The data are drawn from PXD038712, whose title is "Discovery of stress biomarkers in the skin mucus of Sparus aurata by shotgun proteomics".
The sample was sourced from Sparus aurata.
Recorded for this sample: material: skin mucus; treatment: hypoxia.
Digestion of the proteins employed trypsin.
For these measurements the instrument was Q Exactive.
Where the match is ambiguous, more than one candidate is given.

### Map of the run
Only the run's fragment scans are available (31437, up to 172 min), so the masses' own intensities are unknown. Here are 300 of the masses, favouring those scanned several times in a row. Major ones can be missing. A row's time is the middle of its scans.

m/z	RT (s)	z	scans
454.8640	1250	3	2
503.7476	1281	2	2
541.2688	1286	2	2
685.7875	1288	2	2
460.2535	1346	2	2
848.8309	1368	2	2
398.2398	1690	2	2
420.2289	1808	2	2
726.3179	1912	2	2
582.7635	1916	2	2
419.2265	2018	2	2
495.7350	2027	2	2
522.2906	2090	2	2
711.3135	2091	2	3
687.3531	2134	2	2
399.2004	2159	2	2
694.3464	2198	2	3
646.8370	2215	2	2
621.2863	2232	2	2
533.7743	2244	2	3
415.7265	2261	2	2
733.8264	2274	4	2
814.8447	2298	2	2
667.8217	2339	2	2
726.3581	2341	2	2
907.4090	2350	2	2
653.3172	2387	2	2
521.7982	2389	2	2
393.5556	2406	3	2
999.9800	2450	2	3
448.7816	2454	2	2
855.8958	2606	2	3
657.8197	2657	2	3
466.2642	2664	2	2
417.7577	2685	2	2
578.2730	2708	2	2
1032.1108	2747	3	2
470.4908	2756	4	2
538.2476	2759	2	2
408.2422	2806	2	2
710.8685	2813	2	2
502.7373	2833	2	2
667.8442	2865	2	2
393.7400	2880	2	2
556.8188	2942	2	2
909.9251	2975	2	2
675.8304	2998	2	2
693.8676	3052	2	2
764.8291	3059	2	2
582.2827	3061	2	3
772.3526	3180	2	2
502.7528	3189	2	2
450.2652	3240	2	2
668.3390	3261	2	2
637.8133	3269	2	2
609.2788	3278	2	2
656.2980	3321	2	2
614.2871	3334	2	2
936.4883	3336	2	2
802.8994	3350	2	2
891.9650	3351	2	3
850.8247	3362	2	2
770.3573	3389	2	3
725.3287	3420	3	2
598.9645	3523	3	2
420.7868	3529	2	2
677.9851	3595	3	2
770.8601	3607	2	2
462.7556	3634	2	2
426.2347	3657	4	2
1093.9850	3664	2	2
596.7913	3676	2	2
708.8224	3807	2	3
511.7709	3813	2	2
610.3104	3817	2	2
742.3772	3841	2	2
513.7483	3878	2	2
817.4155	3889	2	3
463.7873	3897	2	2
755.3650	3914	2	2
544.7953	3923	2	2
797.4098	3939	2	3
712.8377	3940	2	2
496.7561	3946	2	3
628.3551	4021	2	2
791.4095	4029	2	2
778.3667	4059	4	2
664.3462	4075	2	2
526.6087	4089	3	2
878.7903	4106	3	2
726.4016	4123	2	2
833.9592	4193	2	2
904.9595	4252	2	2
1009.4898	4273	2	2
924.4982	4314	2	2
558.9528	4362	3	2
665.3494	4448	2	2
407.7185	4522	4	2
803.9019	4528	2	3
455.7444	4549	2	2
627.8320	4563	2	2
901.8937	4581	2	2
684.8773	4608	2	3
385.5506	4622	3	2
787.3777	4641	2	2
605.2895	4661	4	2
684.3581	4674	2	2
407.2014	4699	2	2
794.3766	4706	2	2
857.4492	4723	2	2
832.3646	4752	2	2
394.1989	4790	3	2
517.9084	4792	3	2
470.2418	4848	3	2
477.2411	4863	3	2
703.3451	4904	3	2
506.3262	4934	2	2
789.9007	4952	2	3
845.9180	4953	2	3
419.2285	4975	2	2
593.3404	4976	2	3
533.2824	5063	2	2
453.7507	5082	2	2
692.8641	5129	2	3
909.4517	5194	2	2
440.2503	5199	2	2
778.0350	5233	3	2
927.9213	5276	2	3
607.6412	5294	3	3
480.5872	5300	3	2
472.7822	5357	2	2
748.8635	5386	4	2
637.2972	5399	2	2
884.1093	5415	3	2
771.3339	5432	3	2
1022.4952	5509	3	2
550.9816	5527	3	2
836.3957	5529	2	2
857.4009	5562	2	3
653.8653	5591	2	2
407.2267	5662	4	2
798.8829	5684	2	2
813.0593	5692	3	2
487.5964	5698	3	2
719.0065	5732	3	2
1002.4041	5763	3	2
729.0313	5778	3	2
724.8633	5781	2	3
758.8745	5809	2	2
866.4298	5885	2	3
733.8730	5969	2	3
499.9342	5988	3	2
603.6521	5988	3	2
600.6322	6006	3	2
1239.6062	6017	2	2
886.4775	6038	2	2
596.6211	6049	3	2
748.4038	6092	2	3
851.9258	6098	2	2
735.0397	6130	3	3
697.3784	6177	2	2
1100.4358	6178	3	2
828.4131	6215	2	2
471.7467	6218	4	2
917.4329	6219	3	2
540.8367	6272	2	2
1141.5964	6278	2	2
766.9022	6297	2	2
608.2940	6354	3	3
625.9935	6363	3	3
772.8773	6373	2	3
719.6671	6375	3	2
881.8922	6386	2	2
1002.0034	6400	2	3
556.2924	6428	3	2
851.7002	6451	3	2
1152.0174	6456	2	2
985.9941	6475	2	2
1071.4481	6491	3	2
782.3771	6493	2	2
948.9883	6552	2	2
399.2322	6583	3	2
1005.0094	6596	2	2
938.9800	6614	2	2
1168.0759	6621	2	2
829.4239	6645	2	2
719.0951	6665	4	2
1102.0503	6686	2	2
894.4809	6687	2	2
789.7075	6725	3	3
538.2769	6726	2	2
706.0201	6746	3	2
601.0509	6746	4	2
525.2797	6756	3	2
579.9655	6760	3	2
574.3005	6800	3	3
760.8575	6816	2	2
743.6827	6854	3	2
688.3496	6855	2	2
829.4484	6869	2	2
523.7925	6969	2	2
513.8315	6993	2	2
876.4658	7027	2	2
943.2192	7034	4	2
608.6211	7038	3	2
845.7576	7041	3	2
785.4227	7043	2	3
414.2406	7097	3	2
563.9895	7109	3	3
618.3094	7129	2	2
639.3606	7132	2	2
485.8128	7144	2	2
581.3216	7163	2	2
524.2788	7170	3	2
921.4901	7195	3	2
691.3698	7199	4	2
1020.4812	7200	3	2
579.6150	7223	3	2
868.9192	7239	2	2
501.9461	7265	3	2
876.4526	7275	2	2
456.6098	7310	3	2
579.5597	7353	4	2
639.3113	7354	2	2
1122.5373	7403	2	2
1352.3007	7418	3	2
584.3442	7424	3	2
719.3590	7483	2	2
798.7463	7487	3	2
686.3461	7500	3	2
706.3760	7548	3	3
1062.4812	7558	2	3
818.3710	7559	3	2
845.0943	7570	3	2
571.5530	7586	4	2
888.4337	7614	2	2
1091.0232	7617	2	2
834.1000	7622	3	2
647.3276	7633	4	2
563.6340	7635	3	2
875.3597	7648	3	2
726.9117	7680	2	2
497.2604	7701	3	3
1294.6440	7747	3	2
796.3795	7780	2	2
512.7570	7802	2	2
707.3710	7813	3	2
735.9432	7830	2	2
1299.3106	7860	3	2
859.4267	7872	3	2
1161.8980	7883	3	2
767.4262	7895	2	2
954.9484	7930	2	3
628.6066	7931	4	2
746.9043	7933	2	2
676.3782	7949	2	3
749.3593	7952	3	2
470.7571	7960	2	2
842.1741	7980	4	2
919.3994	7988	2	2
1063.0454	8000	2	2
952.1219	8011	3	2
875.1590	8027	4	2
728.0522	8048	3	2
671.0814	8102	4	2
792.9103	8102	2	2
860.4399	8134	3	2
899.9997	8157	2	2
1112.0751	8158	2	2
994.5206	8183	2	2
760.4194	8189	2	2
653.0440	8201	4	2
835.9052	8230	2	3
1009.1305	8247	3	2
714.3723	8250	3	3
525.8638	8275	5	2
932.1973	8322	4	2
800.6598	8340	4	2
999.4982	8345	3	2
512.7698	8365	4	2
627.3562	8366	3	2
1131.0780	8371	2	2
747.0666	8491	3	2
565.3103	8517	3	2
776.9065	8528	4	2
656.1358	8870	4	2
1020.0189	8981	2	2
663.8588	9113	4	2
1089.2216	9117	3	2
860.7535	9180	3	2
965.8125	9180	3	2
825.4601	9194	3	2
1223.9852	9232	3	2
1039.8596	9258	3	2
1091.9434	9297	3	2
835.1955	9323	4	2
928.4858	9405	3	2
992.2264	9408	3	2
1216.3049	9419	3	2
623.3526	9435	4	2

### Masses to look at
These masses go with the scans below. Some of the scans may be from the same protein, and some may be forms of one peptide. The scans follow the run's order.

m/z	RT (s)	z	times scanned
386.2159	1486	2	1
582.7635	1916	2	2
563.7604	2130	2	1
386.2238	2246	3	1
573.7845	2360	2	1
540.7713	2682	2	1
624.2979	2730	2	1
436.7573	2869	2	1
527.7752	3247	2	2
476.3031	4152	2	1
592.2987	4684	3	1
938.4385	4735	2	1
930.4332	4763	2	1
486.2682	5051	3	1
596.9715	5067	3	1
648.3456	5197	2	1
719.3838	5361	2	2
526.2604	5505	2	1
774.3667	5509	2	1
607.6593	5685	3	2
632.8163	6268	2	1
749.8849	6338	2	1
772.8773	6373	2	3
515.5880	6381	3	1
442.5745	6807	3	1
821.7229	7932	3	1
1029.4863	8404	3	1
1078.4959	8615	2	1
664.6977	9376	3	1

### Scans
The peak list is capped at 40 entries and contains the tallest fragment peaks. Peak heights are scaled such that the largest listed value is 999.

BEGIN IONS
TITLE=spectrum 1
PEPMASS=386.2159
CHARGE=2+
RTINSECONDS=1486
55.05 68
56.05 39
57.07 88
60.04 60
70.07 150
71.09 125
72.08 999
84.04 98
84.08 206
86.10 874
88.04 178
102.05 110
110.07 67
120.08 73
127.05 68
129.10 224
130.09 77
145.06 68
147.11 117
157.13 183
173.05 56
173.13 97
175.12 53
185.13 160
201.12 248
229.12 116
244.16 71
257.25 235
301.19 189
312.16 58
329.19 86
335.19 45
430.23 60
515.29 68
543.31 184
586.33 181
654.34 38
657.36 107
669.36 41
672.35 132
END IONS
Annotated peaks: 70.07 = imm. P | 72.08 = imm. V | 84.04 = imm. E-H2O | 84.08 = imm. K-NH3 | 86.10 = imm. L/I | 102.05 = imm. E | 129.10 = y1-H2O | 130.09 = y1-NH3 | 147.11 = y1 | 201.12 = a2 | 229.12 = b2 | 244.16 = y2 | 301.19 = y3 | 430.23 = y4 | 543.31 = y5 | 654.34 = y6-H2O | 672.35 = y6
Leading candidate: VEIEGPK
Confidence: 0.99
Likely co-fragmented peptide: IAASVPGR [z=2] - 175.12 = y1 | 185.13 = b2 | 329.19 = y3 | 515.29 = y5 | 586.33 = y6 | 657.36 = y7

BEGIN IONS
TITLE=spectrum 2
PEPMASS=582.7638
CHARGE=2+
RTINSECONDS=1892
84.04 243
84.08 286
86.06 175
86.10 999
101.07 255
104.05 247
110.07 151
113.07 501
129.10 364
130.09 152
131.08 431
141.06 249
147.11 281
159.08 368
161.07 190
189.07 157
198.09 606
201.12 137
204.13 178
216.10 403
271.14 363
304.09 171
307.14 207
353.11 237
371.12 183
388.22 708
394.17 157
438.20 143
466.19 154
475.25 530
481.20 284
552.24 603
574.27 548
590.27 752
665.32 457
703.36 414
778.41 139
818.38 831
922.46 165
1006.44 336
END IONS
Annotated peaks: 84.08 = imm. K-NH3 | 86.10 = imm. L/I | 104.05 = imm. M | 129.10 = y1-H2O | 130.09 = y1-NH3 | 131.08 = a2 | 141.06 = b2-H2O | 147.11 = y1 | 159.08 = b2 | 161.07 = int. GM-CO | 189.07 = int. GM | 198.09 = b3-H2O | 204.13 = y2 | 216.10 = b3 | 304.09 = int. GMD | 388.22 = y4 | 475.25 = y5 | 590.27 = y6 | 703.36 = y7 | 818.38 = y8 | 1006.44 = y10
Leading candidate: GTGMDIDSPSGK
Confidence: 0.99
Likely co-fragmented peptide: QDGSLLASSC(+57.02)K [z=2] - 307.14 = y2 | 394.17 = y3 | 481.20 = y4 | 552.24 = y5 | 665.32 = y6 | 778.41 = y7 | 922.46 = y9

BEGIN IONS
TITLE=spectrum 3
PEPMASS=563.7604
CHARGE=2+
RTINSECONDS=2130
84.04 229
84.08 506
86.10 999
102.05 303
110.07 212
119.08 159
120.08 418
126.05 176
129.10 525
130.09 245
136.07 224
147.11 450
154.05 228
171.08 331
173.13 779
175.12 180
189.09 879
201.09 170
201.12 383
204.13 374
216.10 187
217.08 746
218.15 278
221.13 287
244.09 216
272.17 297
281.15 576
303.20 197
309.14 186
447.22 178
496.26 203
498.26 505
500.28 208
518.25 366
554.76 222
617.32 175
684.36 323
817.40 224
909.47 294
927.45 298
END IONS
Annotated peaks: 84.04 = imm. E-H2O | 84.08 = imm. K-NH3 | 102.05 = imm. E | 120.08 = imm. F | 129.10 = y1-H2O | 130.09 = y1-NH3 | 147.11 = y1 | 554.76 = precursor-H2O 2+
Leading candidate: QGEATMSAGFK
Confidence: 0.60

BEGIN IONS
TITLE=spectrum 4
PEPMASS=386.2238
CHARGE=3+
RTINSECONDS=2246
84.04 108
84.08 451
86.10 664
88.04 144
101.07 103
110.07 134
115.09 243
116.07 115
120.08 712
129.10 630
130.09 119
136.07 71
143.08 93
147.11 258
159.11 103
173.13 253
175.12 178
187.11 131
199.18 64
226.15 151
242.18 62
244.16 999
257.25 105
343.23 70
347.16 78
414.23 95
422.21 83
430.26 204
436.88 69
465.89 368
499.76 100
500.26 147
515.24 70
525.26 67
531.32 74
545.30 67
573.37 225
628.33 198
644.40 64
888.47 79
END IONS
Annotated peaks: 84.08 = imm. K-NH3 | 86.10 = imm. L/I | 88.04 = imm. D | 129.10 = y1-H2O | 130.09 = y1-NH3 | 147.11 = y1 | 226.15 = y2-H2O | 242.18 = b2 | 244.16 = y2 | 343.23 = y3 | 414.23 = b4 | 430.26 = y4 | 628.33 = b6
Leading candidate: LKGDVDVSVPK
Confidence: 0.99

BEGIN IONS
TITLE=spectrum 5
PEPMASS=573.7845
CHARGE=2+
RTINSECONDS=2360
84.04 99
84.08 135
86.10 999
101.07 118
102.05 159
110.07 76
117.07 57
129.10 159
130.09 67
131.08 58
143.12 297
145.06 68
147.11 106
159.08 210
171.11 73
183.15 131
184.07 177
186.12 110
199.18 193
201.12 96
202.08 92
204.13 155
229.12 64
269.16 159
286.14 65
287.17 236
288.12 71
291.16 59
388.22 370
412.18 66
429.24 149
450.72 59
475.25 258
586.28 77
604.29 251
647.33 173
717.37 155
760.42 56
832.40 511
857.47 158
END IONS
Annotated peaks: 84.04 = imm. E-H2O | 84.08 = imm. K-NH3 | 86.10 = imm. L/I | 102.05 = imm. E | 117.07 = a2 | 129.10 = y1-H2O | 130.09 = y1-NH3 | 143.12 = int. GI-CO | 145.06 = b2 | 147.11 = y1 | 171.11 = int. GI | 184.07 = b3-H2O | 186.12 = y2-H2O | 201.12 = int. ID-CO | 202.08 = b3 | 204.13 = y2 | 229.12 = int. ID | 286.14 = int. GID | 291.16 = y3 | 388.22 = y4 | 412.18 = b5-H2O | 475.25 = y5 | 586.28 = y6-H2O | 604.29 = y6 | 717.37 = y7 | 832.40 = y8
Leading candidate: GSGIDIESPSGK
Confidence: 0.99

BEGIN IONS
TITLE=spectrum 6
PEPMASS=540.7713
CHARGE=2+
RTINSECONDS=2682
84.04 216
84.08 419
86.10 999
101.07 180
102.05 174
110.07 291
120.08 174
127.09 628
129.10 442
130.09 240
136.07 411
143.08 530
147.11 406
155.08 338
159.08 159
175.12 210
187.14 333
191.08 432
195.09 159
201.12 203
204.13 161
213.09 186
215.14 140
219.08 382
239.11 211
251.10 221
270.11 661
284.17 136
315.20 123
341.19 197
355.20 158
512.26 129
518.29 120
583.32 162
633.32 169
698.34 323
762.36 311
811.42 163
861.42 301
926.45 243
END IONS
Annotated peaks: 84.04 = imm. E-H2O | 84.08 = imm. K-NH3 | 86.10 = imm. L/I | 102.05 = imm. E | 110.07 = imm. H | 127.09 = a2 | 129.10 = y1-H2O | 130.09 = y1-NH3 | 147.11 = y1 | 155.08 = b2 | 195.09 = int. GH | 213.09 = int. PD | 270.11 = b3 | 284.17 = y2 | 341.19 = y3 | 512.26 = y9 2+ | 583.32 = y5 | 698.34 = y6 | 811.42 = y7 | 926.45 = y8
Leading candidate: GPDLDIEGHK
Confidence: 0.99

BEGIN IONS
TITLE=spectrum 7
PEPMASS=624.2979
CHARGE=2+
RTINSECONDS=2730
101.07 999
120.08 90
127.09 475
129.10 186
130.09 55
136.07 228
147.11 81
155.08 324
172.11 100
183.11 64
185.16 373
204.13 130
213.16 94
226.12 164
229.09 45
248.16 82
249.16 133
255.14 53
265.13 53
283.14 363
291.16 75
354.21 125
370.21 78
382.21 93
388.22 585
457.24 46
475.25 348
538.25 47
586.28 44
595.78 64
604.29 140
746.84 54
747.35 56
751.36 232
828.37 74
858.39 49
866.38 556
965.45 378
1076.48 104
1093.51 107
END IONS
Annotated peaks: 101.07 = imm. Q | 120.08 = imm. F | 127.09 = a2 | 129.10 = y1-H2O | 130.09 = y1-NH3 | 147.11 = y1 | 155.08 = b2 | 204.13 = y2 | 226.12 = int. PQ | 255.14 = a3 | 265.13 = b3-H2O | 283.14 = b3 | 291.16 = y3 | 354.21 = a4 | 370.21 = y4-H2O | 382.21 = b4 | 388.22 = y4 | 457.24 = y5-H2O | 475.25 = y5 | 538.25 = y10-H2O 2+ | 586.28 = y6-H2O | 595.78 = y11 2+ | 604.29 = y6 | 751.36 = y7 | 866.38 = y8 | 965.45 = y9 | 1076.48 = y10-NH3 | 1093.51 = y10
Leading candidate: GPQVDFESPSGK
Confidence: 0.99

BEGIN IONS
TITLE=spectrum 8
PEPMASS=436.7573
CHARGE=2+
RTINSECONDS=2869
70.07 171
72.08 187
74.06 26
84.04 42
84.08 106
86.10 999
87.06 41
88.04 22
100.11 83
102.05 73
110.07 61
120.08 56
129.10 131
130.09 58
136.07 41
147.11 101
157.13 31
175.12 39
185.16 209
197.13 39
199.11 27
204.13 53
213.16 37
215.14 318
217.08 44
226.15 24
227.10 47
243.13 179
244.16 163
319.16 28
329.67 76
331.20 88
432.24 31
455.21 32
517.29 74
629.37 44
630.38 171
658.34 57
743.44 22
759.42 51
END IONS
Annotated peaks: 70.07 = imm. P | 72.08 = imm. V | 84.04 = imm. E-H2O | 84.08 = imm. K-NH3 | 86.10 = imm. L/I | 102.05 = imm. E | 129.10 = y1-H2O | 130.09 = y1-NH3 | 147.11 = y1 | 215.14 = a2 | 226.15 = y2-H2O | 243.13 = b2 | 244.16 = y2 | 331.20 = y3 | 517.29 = y5 | 630.38 = y6 | 759.42 = y7
Leading candidate: LELSVSPK
Confidence: 0.99

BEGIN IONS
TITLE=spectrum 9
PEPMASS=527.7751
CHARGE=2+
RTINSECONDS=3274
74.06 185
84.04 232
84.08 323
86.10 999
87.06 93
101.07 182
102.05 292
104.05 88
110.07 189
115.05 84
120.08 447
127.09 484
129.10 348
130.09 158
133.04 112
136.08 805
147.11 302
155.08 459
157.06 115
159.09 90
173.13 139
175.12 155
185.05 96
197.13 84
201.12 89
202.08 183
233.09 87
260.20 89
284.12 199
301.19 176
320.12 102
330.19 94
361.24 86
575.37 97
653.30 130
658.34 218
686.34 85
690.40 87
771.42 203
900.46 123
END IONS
Annotated peaks: 84.04 = imm. E-H2O | 84.08 = imm. K-NH3 | 86.10 = imm. L/I | 102.05 = imm. E | 127.09 = a2 | 129.10 = y1-H2O | 130.09 = y1-NH3 | 147.11 = y1 | 155.08 = b2 | 284.12 = b3 | 301.19 = y3 | 658.34 = y6 | 771.42 = y7 | 900.46 = y8
Leading candidate: GPEIDIEGPK
Confidence: 0.99

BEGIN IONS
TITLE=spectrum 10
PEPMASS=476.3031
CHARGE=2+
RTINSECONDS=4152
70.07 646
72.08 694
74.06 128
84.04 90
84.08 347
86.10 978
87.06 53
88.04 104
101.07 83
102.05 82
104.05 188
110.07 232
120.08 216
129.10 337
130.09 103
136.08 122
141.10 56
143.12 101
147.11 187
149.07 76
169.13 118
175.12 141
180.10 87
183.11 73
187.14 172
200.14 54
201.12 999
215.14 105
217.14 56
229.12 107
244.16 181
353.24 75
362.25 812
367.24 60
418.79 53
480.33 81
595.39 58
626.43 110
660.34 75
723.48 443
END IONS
Annotated peaks: 70.07 = imm. P | 84.08 = imm. K-NH3 | 86.10 = imm. L/I | 88.04 = a1 | 129.10 = y1-H2O | 130.09 = y1-NH3 | 147.11 = y1 | 201.12 = a2 | 229.12 = b2 | 244.16 = y2 | 362.25 = y6 2+ | 367.24 = int. PLR | 418.79 = y7 2+ | 480.33 = int. LPLR | 626.43 = y5 | 723.48 = y6
Leading candidate: DLPLRIPK
Confidence: 0.99

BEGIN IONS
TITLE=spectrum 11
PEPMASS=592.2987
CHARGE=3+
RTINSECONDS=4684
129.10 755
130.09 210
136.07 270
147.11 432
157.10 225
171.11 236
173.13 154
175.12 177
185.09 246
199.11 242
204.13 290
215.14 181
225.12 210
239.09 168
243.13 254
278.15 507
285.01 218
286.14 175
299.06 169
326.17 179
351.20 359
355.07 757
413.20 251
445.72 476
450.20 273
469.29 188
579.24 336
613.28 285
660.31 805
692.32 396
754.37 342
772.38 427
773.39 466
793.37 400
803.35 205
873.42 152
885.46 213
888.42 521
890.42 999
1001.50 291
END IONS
Annotated peaks: 129.10 = y1-H2O | 130.09 = y1-NH3 | 147.11 = y1 | 278.15 = y2 | 286.14 = int. VDA | 445.72 = y8 2+ | 450.20 = y4 | 579.24 = y5 | 613.28 = int. PTIEGD | 692.32 = y6 | 754.37 = b8-H2O | 772.38 = b8 | 793.37 = y7 | 885.46 = b9 | 890.42 = y8
Leading candidate: VKGDVDASLPTIEGDMK
Confidence: 0.99

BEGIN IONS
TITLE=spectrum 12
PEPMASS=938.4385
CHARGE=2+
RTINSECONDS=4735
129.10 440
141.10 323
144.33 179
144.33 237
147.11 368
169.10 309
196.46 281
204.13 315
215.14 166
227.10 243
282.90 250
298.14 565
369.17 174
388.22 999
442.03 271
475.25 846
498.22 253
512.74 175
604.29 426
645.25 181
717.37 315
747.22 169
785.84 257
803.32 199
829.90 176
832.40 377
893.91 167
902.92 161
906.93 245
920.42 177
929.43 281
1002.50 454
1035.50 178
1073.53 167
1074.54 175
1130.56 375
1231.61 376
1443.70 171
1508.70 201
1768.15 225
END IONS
Annotated peaks: 129.10 = y1-H2O | 141.10 = a2 | 147.11 = y1 | 169.10 = b2 | 204.13 = y2 | 227.10 = int. PE | 298.14 = b3 | 369.17 = b4 | 388.22 = y4 | 475.25 = y5 | 498.22 = b5 | 604.29 = y6 | 645.25 = b6 | 717.37 = y7 | 803.32 = b8 | 832.40 = y8 | 893.91 = y18-H2O 2+ | 902.92 = y18 2+ | 929.43 = precursor-H2O 2+ | 1002.50 = y10 | 1073.53 = y11 | 1074.54 = y11 isotope | 1130.56 = y12 | 1231.61 = y13
Leading candidate: APEAEM(+15.99)TGAGIDIESPSGK
Confidence: 0.99

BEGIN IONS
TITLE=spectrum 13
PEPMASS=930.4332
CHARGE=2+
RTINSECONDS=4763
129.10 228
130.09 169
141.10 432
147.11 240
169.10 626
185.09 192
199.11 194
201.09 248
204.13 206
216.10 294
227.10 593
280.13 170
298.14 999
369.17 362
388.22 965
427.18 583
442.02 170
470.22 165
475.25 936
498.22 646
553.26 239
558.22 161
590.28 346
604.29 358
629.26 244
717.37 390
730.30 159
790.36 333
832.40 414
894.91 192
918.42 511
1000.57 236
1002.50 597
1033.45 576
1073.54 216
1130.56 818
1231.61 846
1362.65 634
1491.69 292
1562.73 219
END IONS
Against scan 12, this peptide measures about 16.01 Da lighter. Shared peaks include scan 12's y5, y6, y7, y8, y10, y11, y12 and y13. Shifted by that mass, divided by the ion's charge: that scan's y18 2+ to 894.91.
Annotated peaks: 129.10 = y1-H2O | 130.09 = y1-NH3 | 141.10 = a2 | 147.11 = y1 | 169.10 = b2 | 185.09 = int. SP | 199.11 = int. PE-CO | 201.09 = int. EA | 204.13 = y2 | 227.10 = int. PE | 280.13 = b3-H2O | 298.14 = b3 | 369.17 = b4 | 388.22 = y4 | 427.18 = int. PEAE | 470.22 = a5 | 475.25 = y5 | 498.22 = b5 | 558.22 = int. PEAEM | 604.29 = y6 | 629.26 = b6 | 717.37 = y7 | 730.30 = b7 | 832.40 = y8 | 894.91 = y18 2+ | 1002.50 = y10 | 1073.54 = y11 | 1130.56 = y12 | 1231.61 = y13 | 1362.65 = y14 | 1491.69 = y15 | 1562.73 = y16
Leading candidate: APEAEMTGAGIDIESPSGK
Confidence: 0.90

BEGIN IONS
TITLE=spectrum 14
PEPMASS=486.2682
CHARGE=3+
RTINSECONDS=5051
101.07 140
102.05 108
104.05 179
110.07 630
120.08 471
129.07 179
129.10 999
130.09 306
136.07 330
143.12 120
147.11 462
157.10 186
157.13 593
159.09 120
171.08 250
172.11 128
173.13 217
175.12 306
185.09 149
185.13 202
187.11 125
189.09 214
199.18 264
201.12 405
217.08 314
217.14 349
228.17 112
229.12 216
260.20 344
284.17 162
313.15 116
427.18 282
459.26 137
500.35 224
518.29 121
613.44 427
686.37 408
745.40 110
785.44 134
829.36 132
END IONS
Annotated peaks: 129.10 = y1-H2O | 130.09 = y1-NH3 | 147.11 = y1 | 189.09 = a2 | 217.08 = b2 | 260.20 = y2 | 427.18 = b4-H2O | 686.37 = y6 | 785.44 = y7
Leading candidate: TDIDVKVPDVDIK
Confidence: 0.85

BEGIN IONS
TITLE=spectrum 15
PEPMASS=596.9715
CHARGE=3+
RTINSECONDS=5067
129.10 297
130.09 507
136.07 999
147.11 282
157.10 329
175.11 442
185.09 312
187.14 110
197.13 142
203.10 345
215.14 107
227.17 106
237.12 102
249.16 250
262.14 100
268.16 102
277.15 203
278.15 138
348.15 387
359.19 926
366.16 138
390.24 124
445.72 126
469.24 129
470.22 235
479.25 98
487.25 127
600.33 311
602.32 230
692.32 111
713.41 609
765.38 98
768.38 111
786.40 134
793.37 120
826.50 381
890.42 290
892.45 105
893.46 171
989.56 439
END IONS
Annotated peaks: 129.10 = y1-H2O | 130.09 = y1-NH3 | 147.11 = y1 | 278.15 = y2 | 445.72 = y8 2+ | 692.32 = y6 | 768.38 = b8-H2O | 786.40 = b8 | 793.37 = y7 | 890.42 = y8
Leading candidate: LKGDVDASLPTIEGDMK
Confidence: 0.90

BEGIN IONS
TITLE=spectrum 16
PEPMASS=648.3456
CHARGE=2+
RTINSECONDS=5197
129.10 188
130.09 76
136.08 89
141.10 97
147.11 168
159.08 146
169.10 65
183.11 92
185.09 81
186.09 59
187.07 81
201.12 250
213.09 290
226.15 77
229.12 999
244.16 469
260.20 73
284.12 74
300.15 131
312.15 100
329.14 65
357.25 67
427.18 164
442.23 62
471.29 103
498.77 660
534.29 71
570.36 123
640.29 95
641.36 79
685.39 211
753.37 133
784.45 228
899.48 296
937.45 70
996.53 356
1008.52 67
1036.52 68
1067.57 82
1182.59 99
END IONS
Annotated peaks: 129.10 = y1-H2O | 130.09 = y1-NH3 | 141.10 = int. AP-CO | 147.11 = y1 | 159.08 = int. DA-CO | 169.10 = int. AP | 185.09 = int. PD-CO | 187.07 = int. DA | 201.12 = a2 | 213.09 = int. PD | 226.15 = y2-H2O | 229.12 = b2 | 244.16 = y2 | 284.12 = int. DAP | 300.15 = b3 | 312.15 = int. PDV | 329.14 = int. DVN | 357.25 = y3 | 427.18 = int. PDVD | 442.23 = int. DVNL | 471.29 = y4 | 498.77 = y9 2+ | 534.29 = y10 2+ | 570.36 = y5 | 640.29 = int. PDVDVN | 685.39 = y6 | 784.45 = y7 | 899.48 = y8 | 996.53 = y9 | 1067.57 = y10 | 1182.59 = y11
Leading candidate: IDAPDVDVNLPK
Confidence: 0.99

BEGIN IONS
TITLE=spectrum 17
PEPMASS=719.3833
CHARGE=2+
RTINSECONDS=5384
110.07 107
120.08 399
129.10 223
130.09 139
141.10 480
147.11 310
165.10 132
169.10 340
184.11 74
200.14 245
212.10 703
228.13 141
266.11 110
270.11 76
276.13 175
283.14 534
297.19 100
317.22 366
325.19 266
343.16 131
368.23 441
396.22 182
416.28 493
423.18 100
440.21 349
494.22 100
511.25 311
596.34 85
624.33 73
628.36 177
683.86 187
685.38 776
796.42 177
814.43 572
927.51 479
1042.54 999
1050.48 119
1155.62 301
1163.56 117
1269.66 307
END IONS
Annotated peaks: 129.10 = y1-H2O | 130.09 = y1-NH3 | 141.10 = a2 | 147.11 = y1 | 169.10 = b2 | 184.11 = int. PN-CO | 200.14 = int. NI-CO | 212.10 = int. PN | 228.13 = int. NI | 266.11 = b3-NH3 | 270.11 = int. GPD | 283.14 = b3 | 317.22 = y3 | 325.19 = int. PNI | 343.16 = int. NID | 368.23 = a4 | 396.22 = b4 | 416.28 = y4 | 440.21 = int. PNID | 494.22 = b5-NH3 | 511.25 = b5 | 596.34 = a6 | 624.33 = b6 | 628.36 = y6 | 683.86 = y13 2+ | 685.38 = y7 | 796.42 = y8-H2O | 814.43 = y8 | 927.51 = y9 | 1042.54 = y10 | 1155.62 = y11 | 1269.66 = y12
Leading candidate: APNIDIEGPDVGIK
Confidence: 0.99

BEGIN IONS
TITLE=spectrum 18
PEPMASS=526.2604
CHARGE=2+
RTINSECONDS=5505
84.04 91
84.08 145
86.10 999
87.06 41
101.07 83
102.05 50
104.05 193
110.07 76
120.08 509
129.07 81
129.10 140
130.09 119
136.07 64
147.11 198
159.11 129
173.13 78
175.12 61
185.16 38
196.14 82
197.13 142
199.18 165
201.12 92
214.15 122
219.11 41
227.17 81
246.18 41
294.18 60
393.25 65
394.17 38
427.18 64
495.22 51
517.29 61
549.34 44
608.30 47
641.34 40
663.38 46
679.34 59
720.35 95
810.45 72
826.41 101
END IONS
Annotated peaks: 84.08 = imm. K-NH3 | 86.10 = imm. L/I | 104.05 = imm. M | 120.08 = imm. F | 129.10 = y1-H2O | 130.09 = y1-NH3 | 147.11 = y1 | 173.13 = a2 | 201.12 = b2 | 294.18 = y2 | 427.18 = int. PDVD | 720.35 = y6
Leading candidate: ISMPDVDFK
Confidence: 0.99
Likely co-fragmented peptide: QIFNGVFVK [z=2] - 246.18 = y2 | 393.25 = y3 | 549.34 = y5 | 663.38 = y6 | 810.45 = y7

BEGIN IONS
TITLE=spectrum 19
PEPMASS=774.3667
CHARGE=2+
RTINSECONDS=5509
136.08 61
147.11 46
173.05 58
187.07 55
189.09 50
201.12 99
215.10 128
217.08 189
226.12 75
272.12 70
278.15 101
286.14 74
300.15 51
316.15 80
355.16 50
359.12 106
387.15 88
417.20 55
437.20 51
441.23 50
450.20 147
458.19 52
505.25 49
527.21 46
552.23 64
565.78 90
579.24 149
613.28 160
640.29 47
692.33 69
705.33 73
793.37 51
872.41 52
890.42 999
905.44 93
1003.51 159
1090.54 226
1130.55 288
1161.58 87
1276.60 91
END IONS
Compared with scan 11, this peptide measures about 227.16 Da lighter. The peaks in common include that scan's y1, y2, y4, y5, y6, y7 and y8.
Annotated peaks: 147.11 = y1 | 173.05 = b2 | 187.07 = int. DA | 201.12 = int. SL | 215.10 = int. DV | 272.12 = b3 | 278.15 = y2 | 286.14 = int. VDA | 300.15 = int. IEG | 387.15 = b4 | 437.20 = y8-NH3 2+ | 441.23 = int. PTIE | 450.20 = y4 | 458.19 = b5 | 527.21 = b6-H2O | 579.24 = y5 | 613.28 = int. PTIEGD | 640.29 = b7-H2O | 692.33 = y6 | 793.37 = y7 | 872.41 = y8-H2O | 890.42 = y8 | 1003.51 = y9 | 1090.54 = y10 | 1161.58 = y11 | 1276.60 = y12
Leading candidate: GDVDASLPTIEGDMK
Confidence: 0.99

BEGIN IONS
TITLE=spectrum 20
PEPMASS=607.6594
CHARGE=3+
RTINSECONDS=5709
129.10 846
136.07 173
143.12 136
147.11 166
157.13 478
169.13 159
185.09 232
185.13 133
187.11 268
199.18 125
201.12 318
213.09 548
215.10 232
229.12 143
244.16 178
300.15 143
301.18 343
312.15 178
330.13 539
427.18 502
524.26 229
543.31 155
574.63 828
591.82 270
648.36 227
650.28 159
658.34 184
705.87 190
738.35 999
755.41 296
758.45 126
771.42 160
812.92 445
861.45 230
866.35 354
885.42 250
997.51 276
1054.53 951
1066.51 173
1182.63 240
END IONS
Relative to scan 9, the neutral mass is about 766.42 Da heavier. Shared peaks include that scan's y1, y3, y6 and y7.
Annotated peaks: 129.10 = y1-H2O | 147.11 = y1 | 169.13 = a2 | 244.16 = y2 | 300.15 = int. IEG | 301.18 = y3 | 312.15 = b3 | 330.13 = int. DVD | 427.18 = int. PDVD | 543.31 = y5 | 574.63 = y16 3+ | 591.82 = y11 2+ | 648.36 = y12 2+ | 658.34 = y6 | 705.87 = y13 2+ | 755.41 = y14 2+ | 771.42 = y7 | 812.92 = y15 2+ | 861.45 = y16 2+ | 997.51 = y9 | 1054.53 = y10 | 1182.63 = y11
Leading candidate: VPDVDIKGPEIDIEGPK
Confidence: 0.99

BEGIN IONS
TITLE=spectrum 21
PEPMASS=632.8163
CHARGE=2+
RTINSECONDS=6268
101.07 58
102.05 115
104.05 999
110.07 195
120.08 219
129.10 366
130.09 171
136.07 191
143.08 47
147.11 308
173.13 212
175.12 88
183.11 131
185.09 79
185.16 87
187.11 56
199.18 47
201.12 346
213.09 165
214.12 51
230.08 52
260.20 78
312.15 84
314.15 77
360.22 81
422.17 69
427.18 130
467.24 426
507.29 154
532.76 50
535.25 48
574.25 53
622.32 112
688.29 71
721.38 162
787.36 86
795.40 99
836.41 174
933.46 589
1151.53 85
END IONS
Annotated peaks: 104.05 = imm. M | 120.08 = imm. F | 129.10 = y1-H2O | 130.09 = y1-NH3 | 147.11 = y1 | 173.13 = a2 | 183.11 = b2-H2O | 185.09 = int. PD-CO | 201.12 = b2 | 213.09 = int. PD | 214.12 = int. NV | 312.15 = int. PDV | 314.15 = b3-H2O | 360.22 = y3 | 427.18 = int. PDVD | 467.24 = y8 2+ | 507.29 = y4 | 532.76 = y9 2+ | 574.25 = int. PDVDF | 622.32 = y5 | 688.29 = int. PDVDFN | 721.38 = y6 | 836.41 = y7 | 933.46 = y8 | 1151.53 = y10
Leading candidate: ISMPDVDFNVK
Confidence: 0.99

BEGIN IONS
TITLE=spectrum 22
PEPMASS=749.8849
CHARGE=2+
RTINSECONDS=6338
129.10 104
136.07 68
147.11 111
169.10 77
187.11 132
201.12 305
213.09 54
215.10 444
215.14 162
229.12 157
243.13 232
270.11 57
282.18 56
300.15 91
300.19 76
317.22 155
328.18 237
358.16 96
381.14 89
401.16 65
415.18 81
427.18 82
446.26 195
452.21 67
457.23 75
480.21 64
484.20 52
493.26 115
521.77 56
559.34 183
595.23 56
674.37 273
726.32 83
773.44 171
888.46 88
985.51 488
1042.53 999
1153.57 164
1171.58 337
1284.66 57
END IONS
Annotated peaks: 129.10 = y1-H2O | 147.11 = y1 | 187.11 = a2 | 201.12 = int. DI-CO | 213.09 = int. PD | 215.10 = b2 | 215.14 = int. IE-CO | 229.12 = int. DI | 243.13 = int. IE | 270.11 = int. GPD | 300.15 = int. IEG | 300.19 = a3 | 317.22 = y3 | 328.18 = b3 | 358.16 = int. DIE | 415.18 = int. DIEG | 427.18 = int. PDVD | 446.26 = y4 | 457.23 = b4 | 493.26 = y9 2+ | 521.77 = y10 2+ | 559.34 = y5 | 674.37 = y6 | 726.32 = b7 | 773.44 = y7 | 888.46 = y8 | 985.51 = y9 | 1042.53 = y10 | 1153.57 = y11-H2O | 1171.58 = y11 | 1284.66 = y12
Leading candidate: VDIEGPDVDIEGLK
Confidence: 0.99

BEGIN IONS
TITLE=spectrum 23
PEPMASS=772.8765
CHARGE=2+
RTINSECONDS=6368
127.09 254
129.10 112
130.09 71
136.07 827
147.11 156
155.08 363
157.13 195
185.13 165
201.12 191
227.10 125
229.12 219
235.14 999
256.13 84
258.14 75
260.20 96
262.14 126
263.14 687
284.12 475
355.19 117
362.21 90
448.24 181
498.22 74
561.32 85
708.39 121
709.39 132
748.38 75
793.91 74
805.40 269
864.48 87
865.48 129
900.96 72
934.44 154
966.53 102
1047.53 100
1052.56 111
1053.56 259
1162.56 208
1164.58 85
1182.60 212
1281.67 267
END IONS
Annotated peaks: 127.09 = a2 | 129.10 = y1-H2O | 130.09 = y1-NH3 | 147.11 = y1 | 155.08 = b2 | 256.13 = a3 | 260.20 = y2 | 284.12 = b3 | 498.22 = b5 | 748.38 = y6 | 805.40 = y7 | 934.44 = y8 | 1047.53 = y9 | 1162.56 = y10
Leading candidate: GPEVDIEGPEFDIK
Confidence: 0.99
Likely co-fragmented peptide: YVVESTGVFLSVDK [z=2] - 262.14 = y2 | 263.14 = b2 | 362.21 = b3 | 448.24 = y4 | 561.32 = y5 | 708.39 = y6 | 864.48 = y8 | 1052.56 = y10 | 1182.60 = b11 | 1281.67 = b12

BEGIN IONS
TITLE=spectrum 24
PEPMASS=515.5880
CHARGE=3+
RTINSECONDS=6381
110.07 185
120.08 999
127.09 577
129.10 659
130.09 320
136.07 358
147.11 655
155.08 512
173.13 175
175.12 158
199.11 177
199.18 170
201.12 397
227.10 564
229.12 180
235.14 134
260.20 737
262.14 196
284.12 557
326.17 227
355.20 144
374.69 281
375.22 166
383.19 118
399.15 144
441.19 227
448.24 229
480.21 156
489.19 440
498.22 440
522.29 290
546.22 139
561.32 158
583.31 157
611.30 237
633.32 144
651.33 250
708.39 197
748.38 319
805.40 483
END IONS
The same neutral mass as scan 23, at another charge and at about the same time. Shared peaks include that scan's b2, b3, b5, y1, y2, y6 and y7.
Annotated peaks: 120.08 = imm. F | 127.09 = a2 | 129.10 = y1-H2O | 130.09 = y1-NH3 | 147.11 = y1 | 155.08 = b2 | 199.11 = int. PE-CO | 201.12 = int. EV-CO | 227.10 = int. PE | 229.12 = int. EV | 260.20 = y2 | 284.12 = b3 | 326.17 = y5 2+ | 355.20 = a4 | 374.69 = y6 2+ | 375.22 = y3 | 383.19 = b4 | 441.19 = int. PEVD | 480.21 = b5-H2O | 489.19 = int. PEFD | 498.22 = b5 | 522.29 = y4 | 583.31 = a6 | 611.30 = b6 | 633.32 = y5-H2O | 651.33 = y5 | 748.38 = y6 | 805.40 = y7
Leading candidate: GPEVDIEGPEFDIK
Confidence: 0.99

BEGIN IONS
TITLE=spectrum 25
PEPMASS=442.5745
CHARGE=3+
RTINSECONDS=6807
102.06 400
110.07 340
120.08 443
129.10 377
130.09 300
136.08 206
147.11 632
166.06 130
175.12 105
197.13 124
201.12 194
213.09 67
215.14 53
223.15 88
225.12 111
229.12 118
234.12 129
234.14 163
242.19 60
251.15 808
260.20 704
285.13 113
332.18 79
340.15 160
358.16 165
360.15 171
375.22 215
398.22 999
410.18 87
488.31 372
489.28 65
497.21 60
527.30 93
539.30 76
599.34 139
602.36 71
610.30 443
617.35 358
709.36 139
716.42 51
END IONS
Annotated peaks: 102.06 = imm. E | 110.07 = imm. H | 120.08 = imm. F | 129.10 = y1-H2O | 130.09 = y1-NH3 | 147.11 = y1 | 201.12 = int. VE-CO | 213.09 = int. PD | 223.15 = a2 | 229.12 = int. VE | 242.19 = y2-H2O | 251.15 = b2 | 260.20 = y2 | 285.13 = int. HF | 340.15 = int. ELD-H2O | 358.16 = int. ELD | 360.15 = int. FPD | 375.22 = y3 | 398.22 = b3 | 488.31 = y4 | 497.21 = int. HFPD | 599.34 = y5-H2O | 610.30 = b5 | 617.35 = y5 | 709.36 = b6 | 716.42 = y6
Leading candidate: LHFPDVELDIK
Confidence: 0.99

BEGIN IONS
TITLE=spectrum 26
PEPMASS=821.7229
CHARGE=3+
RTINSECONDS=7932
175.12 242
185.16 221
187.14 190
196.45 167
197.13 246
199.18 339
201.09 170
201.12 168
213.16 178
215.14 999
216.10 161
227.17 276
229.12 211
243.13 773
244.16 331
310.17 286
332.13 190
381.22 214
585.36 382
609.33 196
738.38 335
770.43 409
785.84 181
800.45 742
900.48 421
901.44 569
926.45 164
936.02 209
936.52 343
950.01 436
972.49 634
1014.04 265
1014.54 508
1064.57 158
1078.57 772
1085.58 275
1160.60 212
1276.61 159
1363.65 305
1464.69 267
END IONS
Annotated peaks: 215.14 = a2 | 243.13 = b2 | 244.16 = y2 | 381.22 = y3 | 609.33 = y5 | 738.38 = y6 | 901.44 = y7 | 1276.61 = y10 | 1363.65 = y11 | 1464.69 = y12
Leading candidate: LEIDNGDELTSDFLYEEVHPK
Confidence: 0.99

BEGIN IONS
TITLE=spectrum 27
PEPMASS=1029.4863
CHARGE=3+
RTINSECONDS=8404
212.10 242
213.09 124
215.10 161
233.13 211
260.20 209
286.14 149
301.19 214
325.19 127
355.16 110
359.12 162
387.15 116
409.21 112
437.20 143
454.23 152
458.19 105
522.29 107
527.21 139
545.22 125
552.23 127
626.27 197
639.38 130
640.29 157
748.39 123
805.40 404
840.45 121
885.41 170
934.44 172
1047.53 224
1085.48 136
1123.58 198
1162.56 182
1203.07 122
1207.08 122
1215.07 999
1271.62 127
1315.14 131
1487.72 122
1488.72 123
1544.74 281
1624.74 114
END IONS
Relative to scan 24, this peptide measures about 1541.69 Da heavier. Recurring here: scan 24's y2, y4, y6 and y7.
Annotated peaks: 212.10 = int. PN | 215.10 = int. DV | 260.20 = y2 | 286.14 = int. VDA | 325.19 = int. LPN | 387.15 = b4 | 454.23 = int. PNIE | 458.19 = b5 | 522.29 = y4 | 527.21 = b6-H2O | 545.22 = b6 | 626.27 = int. PNIEGD | 640.29 = b7-H2O | 748.39 = y6 | 805.40 = y7 | 934.44 = y8 | 1047.53 = y9 | 1162.56 = y10 | 1215.07 = y22 2+ | 1271.62 = y23 2+ | 1315.14 = y24 2+ | 1487.72 = y13 | 1488.72 = y13 isotope | 1544.74 = y14
Leading candidate: GDVDASLPNIEGDMKGPEVDIEGPEFDIK
Confidence: 0.90

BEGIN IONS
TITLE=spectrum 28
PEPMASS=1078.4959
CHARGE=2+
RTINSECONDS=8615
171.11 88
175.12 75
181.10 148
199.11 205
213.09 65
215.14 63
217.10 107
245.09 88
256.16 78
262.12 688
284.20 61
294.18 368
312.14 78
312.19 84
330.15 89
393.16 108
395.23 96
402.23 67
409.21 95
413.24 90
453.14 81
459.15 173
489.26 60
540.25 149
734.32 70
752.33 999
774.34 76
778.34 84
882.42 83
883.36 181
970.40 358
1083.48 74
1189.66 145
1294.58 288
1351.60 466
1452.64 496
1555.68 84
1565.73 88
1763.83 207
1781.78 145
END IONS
Annotated peaks: 171.11 = int. PT-CO | 181.10 = int. PT-H2O | 199.11 = int. PT | 213.09 = int. PD | 215.14 = int. TI | 245.09 = b2-NH3 | 262.12 = b2 | 294.18 = y2 | 312.14 = int. MPT-H2O | 312.19 = int. PTI | 330.15 = int. MPT | 393.16 = b3 | 409.21 = y3 | 413.24 = int. PTIT | 459.15 = int. PDMD | 540.25 = y4 | 734.32 = y6-H2O | 752.33 = y6 | 882.42 = y16 2+ | 883.36 = y7 | 970.40 = y8 | 1083.48 = y9 | 1294.58 = y11 | 1351.60 = y12 | 1452.64 = y13 | 1565.73 = y14 | 1763.83 = y16
Leading candidate: FNMPTITGPNISMPDMDFK
Confidence: 0.99

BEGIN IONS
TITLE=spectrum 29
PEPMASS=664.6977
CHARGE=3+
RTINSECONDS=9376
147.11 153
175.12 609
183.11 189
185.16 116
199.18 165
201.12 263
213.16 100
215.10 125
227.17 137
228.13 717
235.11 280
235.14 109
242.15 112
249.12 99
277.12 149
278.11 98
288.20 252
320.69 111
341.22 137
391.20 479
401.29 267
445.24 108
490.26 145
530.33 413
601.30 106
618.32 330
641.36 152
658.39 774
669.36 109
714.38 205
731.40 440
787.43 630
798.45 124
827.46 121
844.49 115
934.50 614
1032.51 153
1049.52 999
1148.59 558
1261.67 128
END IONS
Annotated peaks: 175.12 = y1 | 185.16 = int. LV-CO | 199.18 = int. LL-CO | 213.16 = int. LV | 215.10 = int. VD | 227.17 = int. LL | 228.13 = b2 | 242.15 = int. QL | 249.12 = int. FE-CO | 277.12 = int. FE | 278.11 = int. NY | 288.20 = y2 | 320.69 = y5-H2O 2+ | 341.22 = int. VQL | 391.20 = b3 | 401.29 = y3 | 490.26 = b4 | 530.33 = y4 | 601.30 = b5-NH3 | 618.32 = b5 | 641.36 = y5-NH3 | 658.39 = y5 | 714.38 = b6-NH3 | 731.40 = b6 | 787.43 = y6 | 827.46 = b7-NH3 | 844.49 = b7 | 934.50 = y7 | 1049.52 = y8 | 1148.59 = y9 | 1261.67 = y10
Leading candidate: LNYVQLLVDFEQELIR
Confidence: 0.99

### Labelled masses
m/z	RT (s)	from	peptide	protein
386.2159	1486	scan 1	VEIEGPK	AHNAK
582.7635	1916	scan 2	GTGMDIDSPSGK	AHNAK
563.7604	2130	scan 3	QGEATMSAGFK (uncertain)	AHNAK, if the peptide is right
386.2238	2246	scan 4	LKGDVDVSVPK	AHNAK
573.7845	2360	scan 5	GSGIDIESPSGK	AHNAK
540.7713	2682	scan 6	GPDLDIEGHK	AHNAK
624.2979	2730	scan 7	GPQVDFESPSGK	AHNAK
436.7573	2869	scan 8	LELSVSPK	AHNAK
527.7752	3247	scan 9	GPEIDIEGPK	AHNAK
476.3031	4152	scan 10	DLPLRIPK	TWF1
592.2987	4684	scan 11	VKGDVDASLPTIEGDMK	AHNAK
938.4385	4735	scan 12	APEAEM(+15.99)TGAGIDIESPSGK	AHNAK
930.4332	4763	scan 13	APEAEMTGAGIDIESPSGK	AHNAK
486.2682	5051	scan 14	TDIDVKVPDVDIK	AHNAK
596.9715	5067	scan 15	LKGDVDASLPTIEGDMK	AHNAK
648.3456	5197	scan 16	IDAPDVDVNLPK	AHNAK
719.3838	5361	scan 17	APNIDIEGPDVGIK	AHNAK
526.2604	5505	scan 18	ISMPDVDFK	AHNAK
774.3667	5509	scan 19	GDVDASLPTIEGDMK	AHNAK
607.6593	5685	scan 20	VPDVDIKGPEIDIEGPK	AHNAK
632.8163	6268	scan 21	ISMPDVDFNVK	AHNAK
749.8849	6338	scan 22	VDIEGPDVDIEGLK	AHNAK
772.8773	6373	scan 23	GPEVDIEGPEFDIK	AHNAK
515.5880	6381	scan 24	GPEVDIEGPEFDIK	AHNAK
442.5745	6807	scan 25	LHFPDVELDIK	AHNAK
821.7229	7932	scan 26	LEIDNGDELTSDFLYEEVHPK	TWF1
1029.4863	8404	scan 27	GDVDASLPNIEGDMKGPEVDIEGPEFDIK	AHNAK
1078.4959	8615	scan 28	FNMPTITGPNISMPDMDFK	AHNAK
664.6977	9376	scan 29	LNYVQLLVDFEQELIR	TWF1

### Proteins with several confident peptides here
- Scans 1, 2, 4, 5, 6, 7, 8, 9, 11, 12, 13, 14, 15, 16, 17, 18, 19, 20, 21, 22, 23, 24, 25, 27 and 28: 23 peptides of AHNAK nucleoprotein (AHNAK, A0A671VWS5). These scans cover residues 3047-3057, 3061-3071, 3139-3150, 3370-3386, 3896-3907, 3954-3967, 4058-4086, 4175-4191, 4294-4310, 4478-4490, 4984-5002, 5061-5072, 5147-5160, 5198-5216, 5273-5279, 5382-5391, 5436-5447, 5463-5471, 5905-5918, 6219-6229 and 6574-6581 of its 6582 residues. Scan 3 may belong here too.
- Scans 10, 26 and 29: 3 peptides of Twinfilin-1 (TWF1, A0A671YCK4). These scans cover residues 199-214, 225-232 and 296-316 of its 350 residues.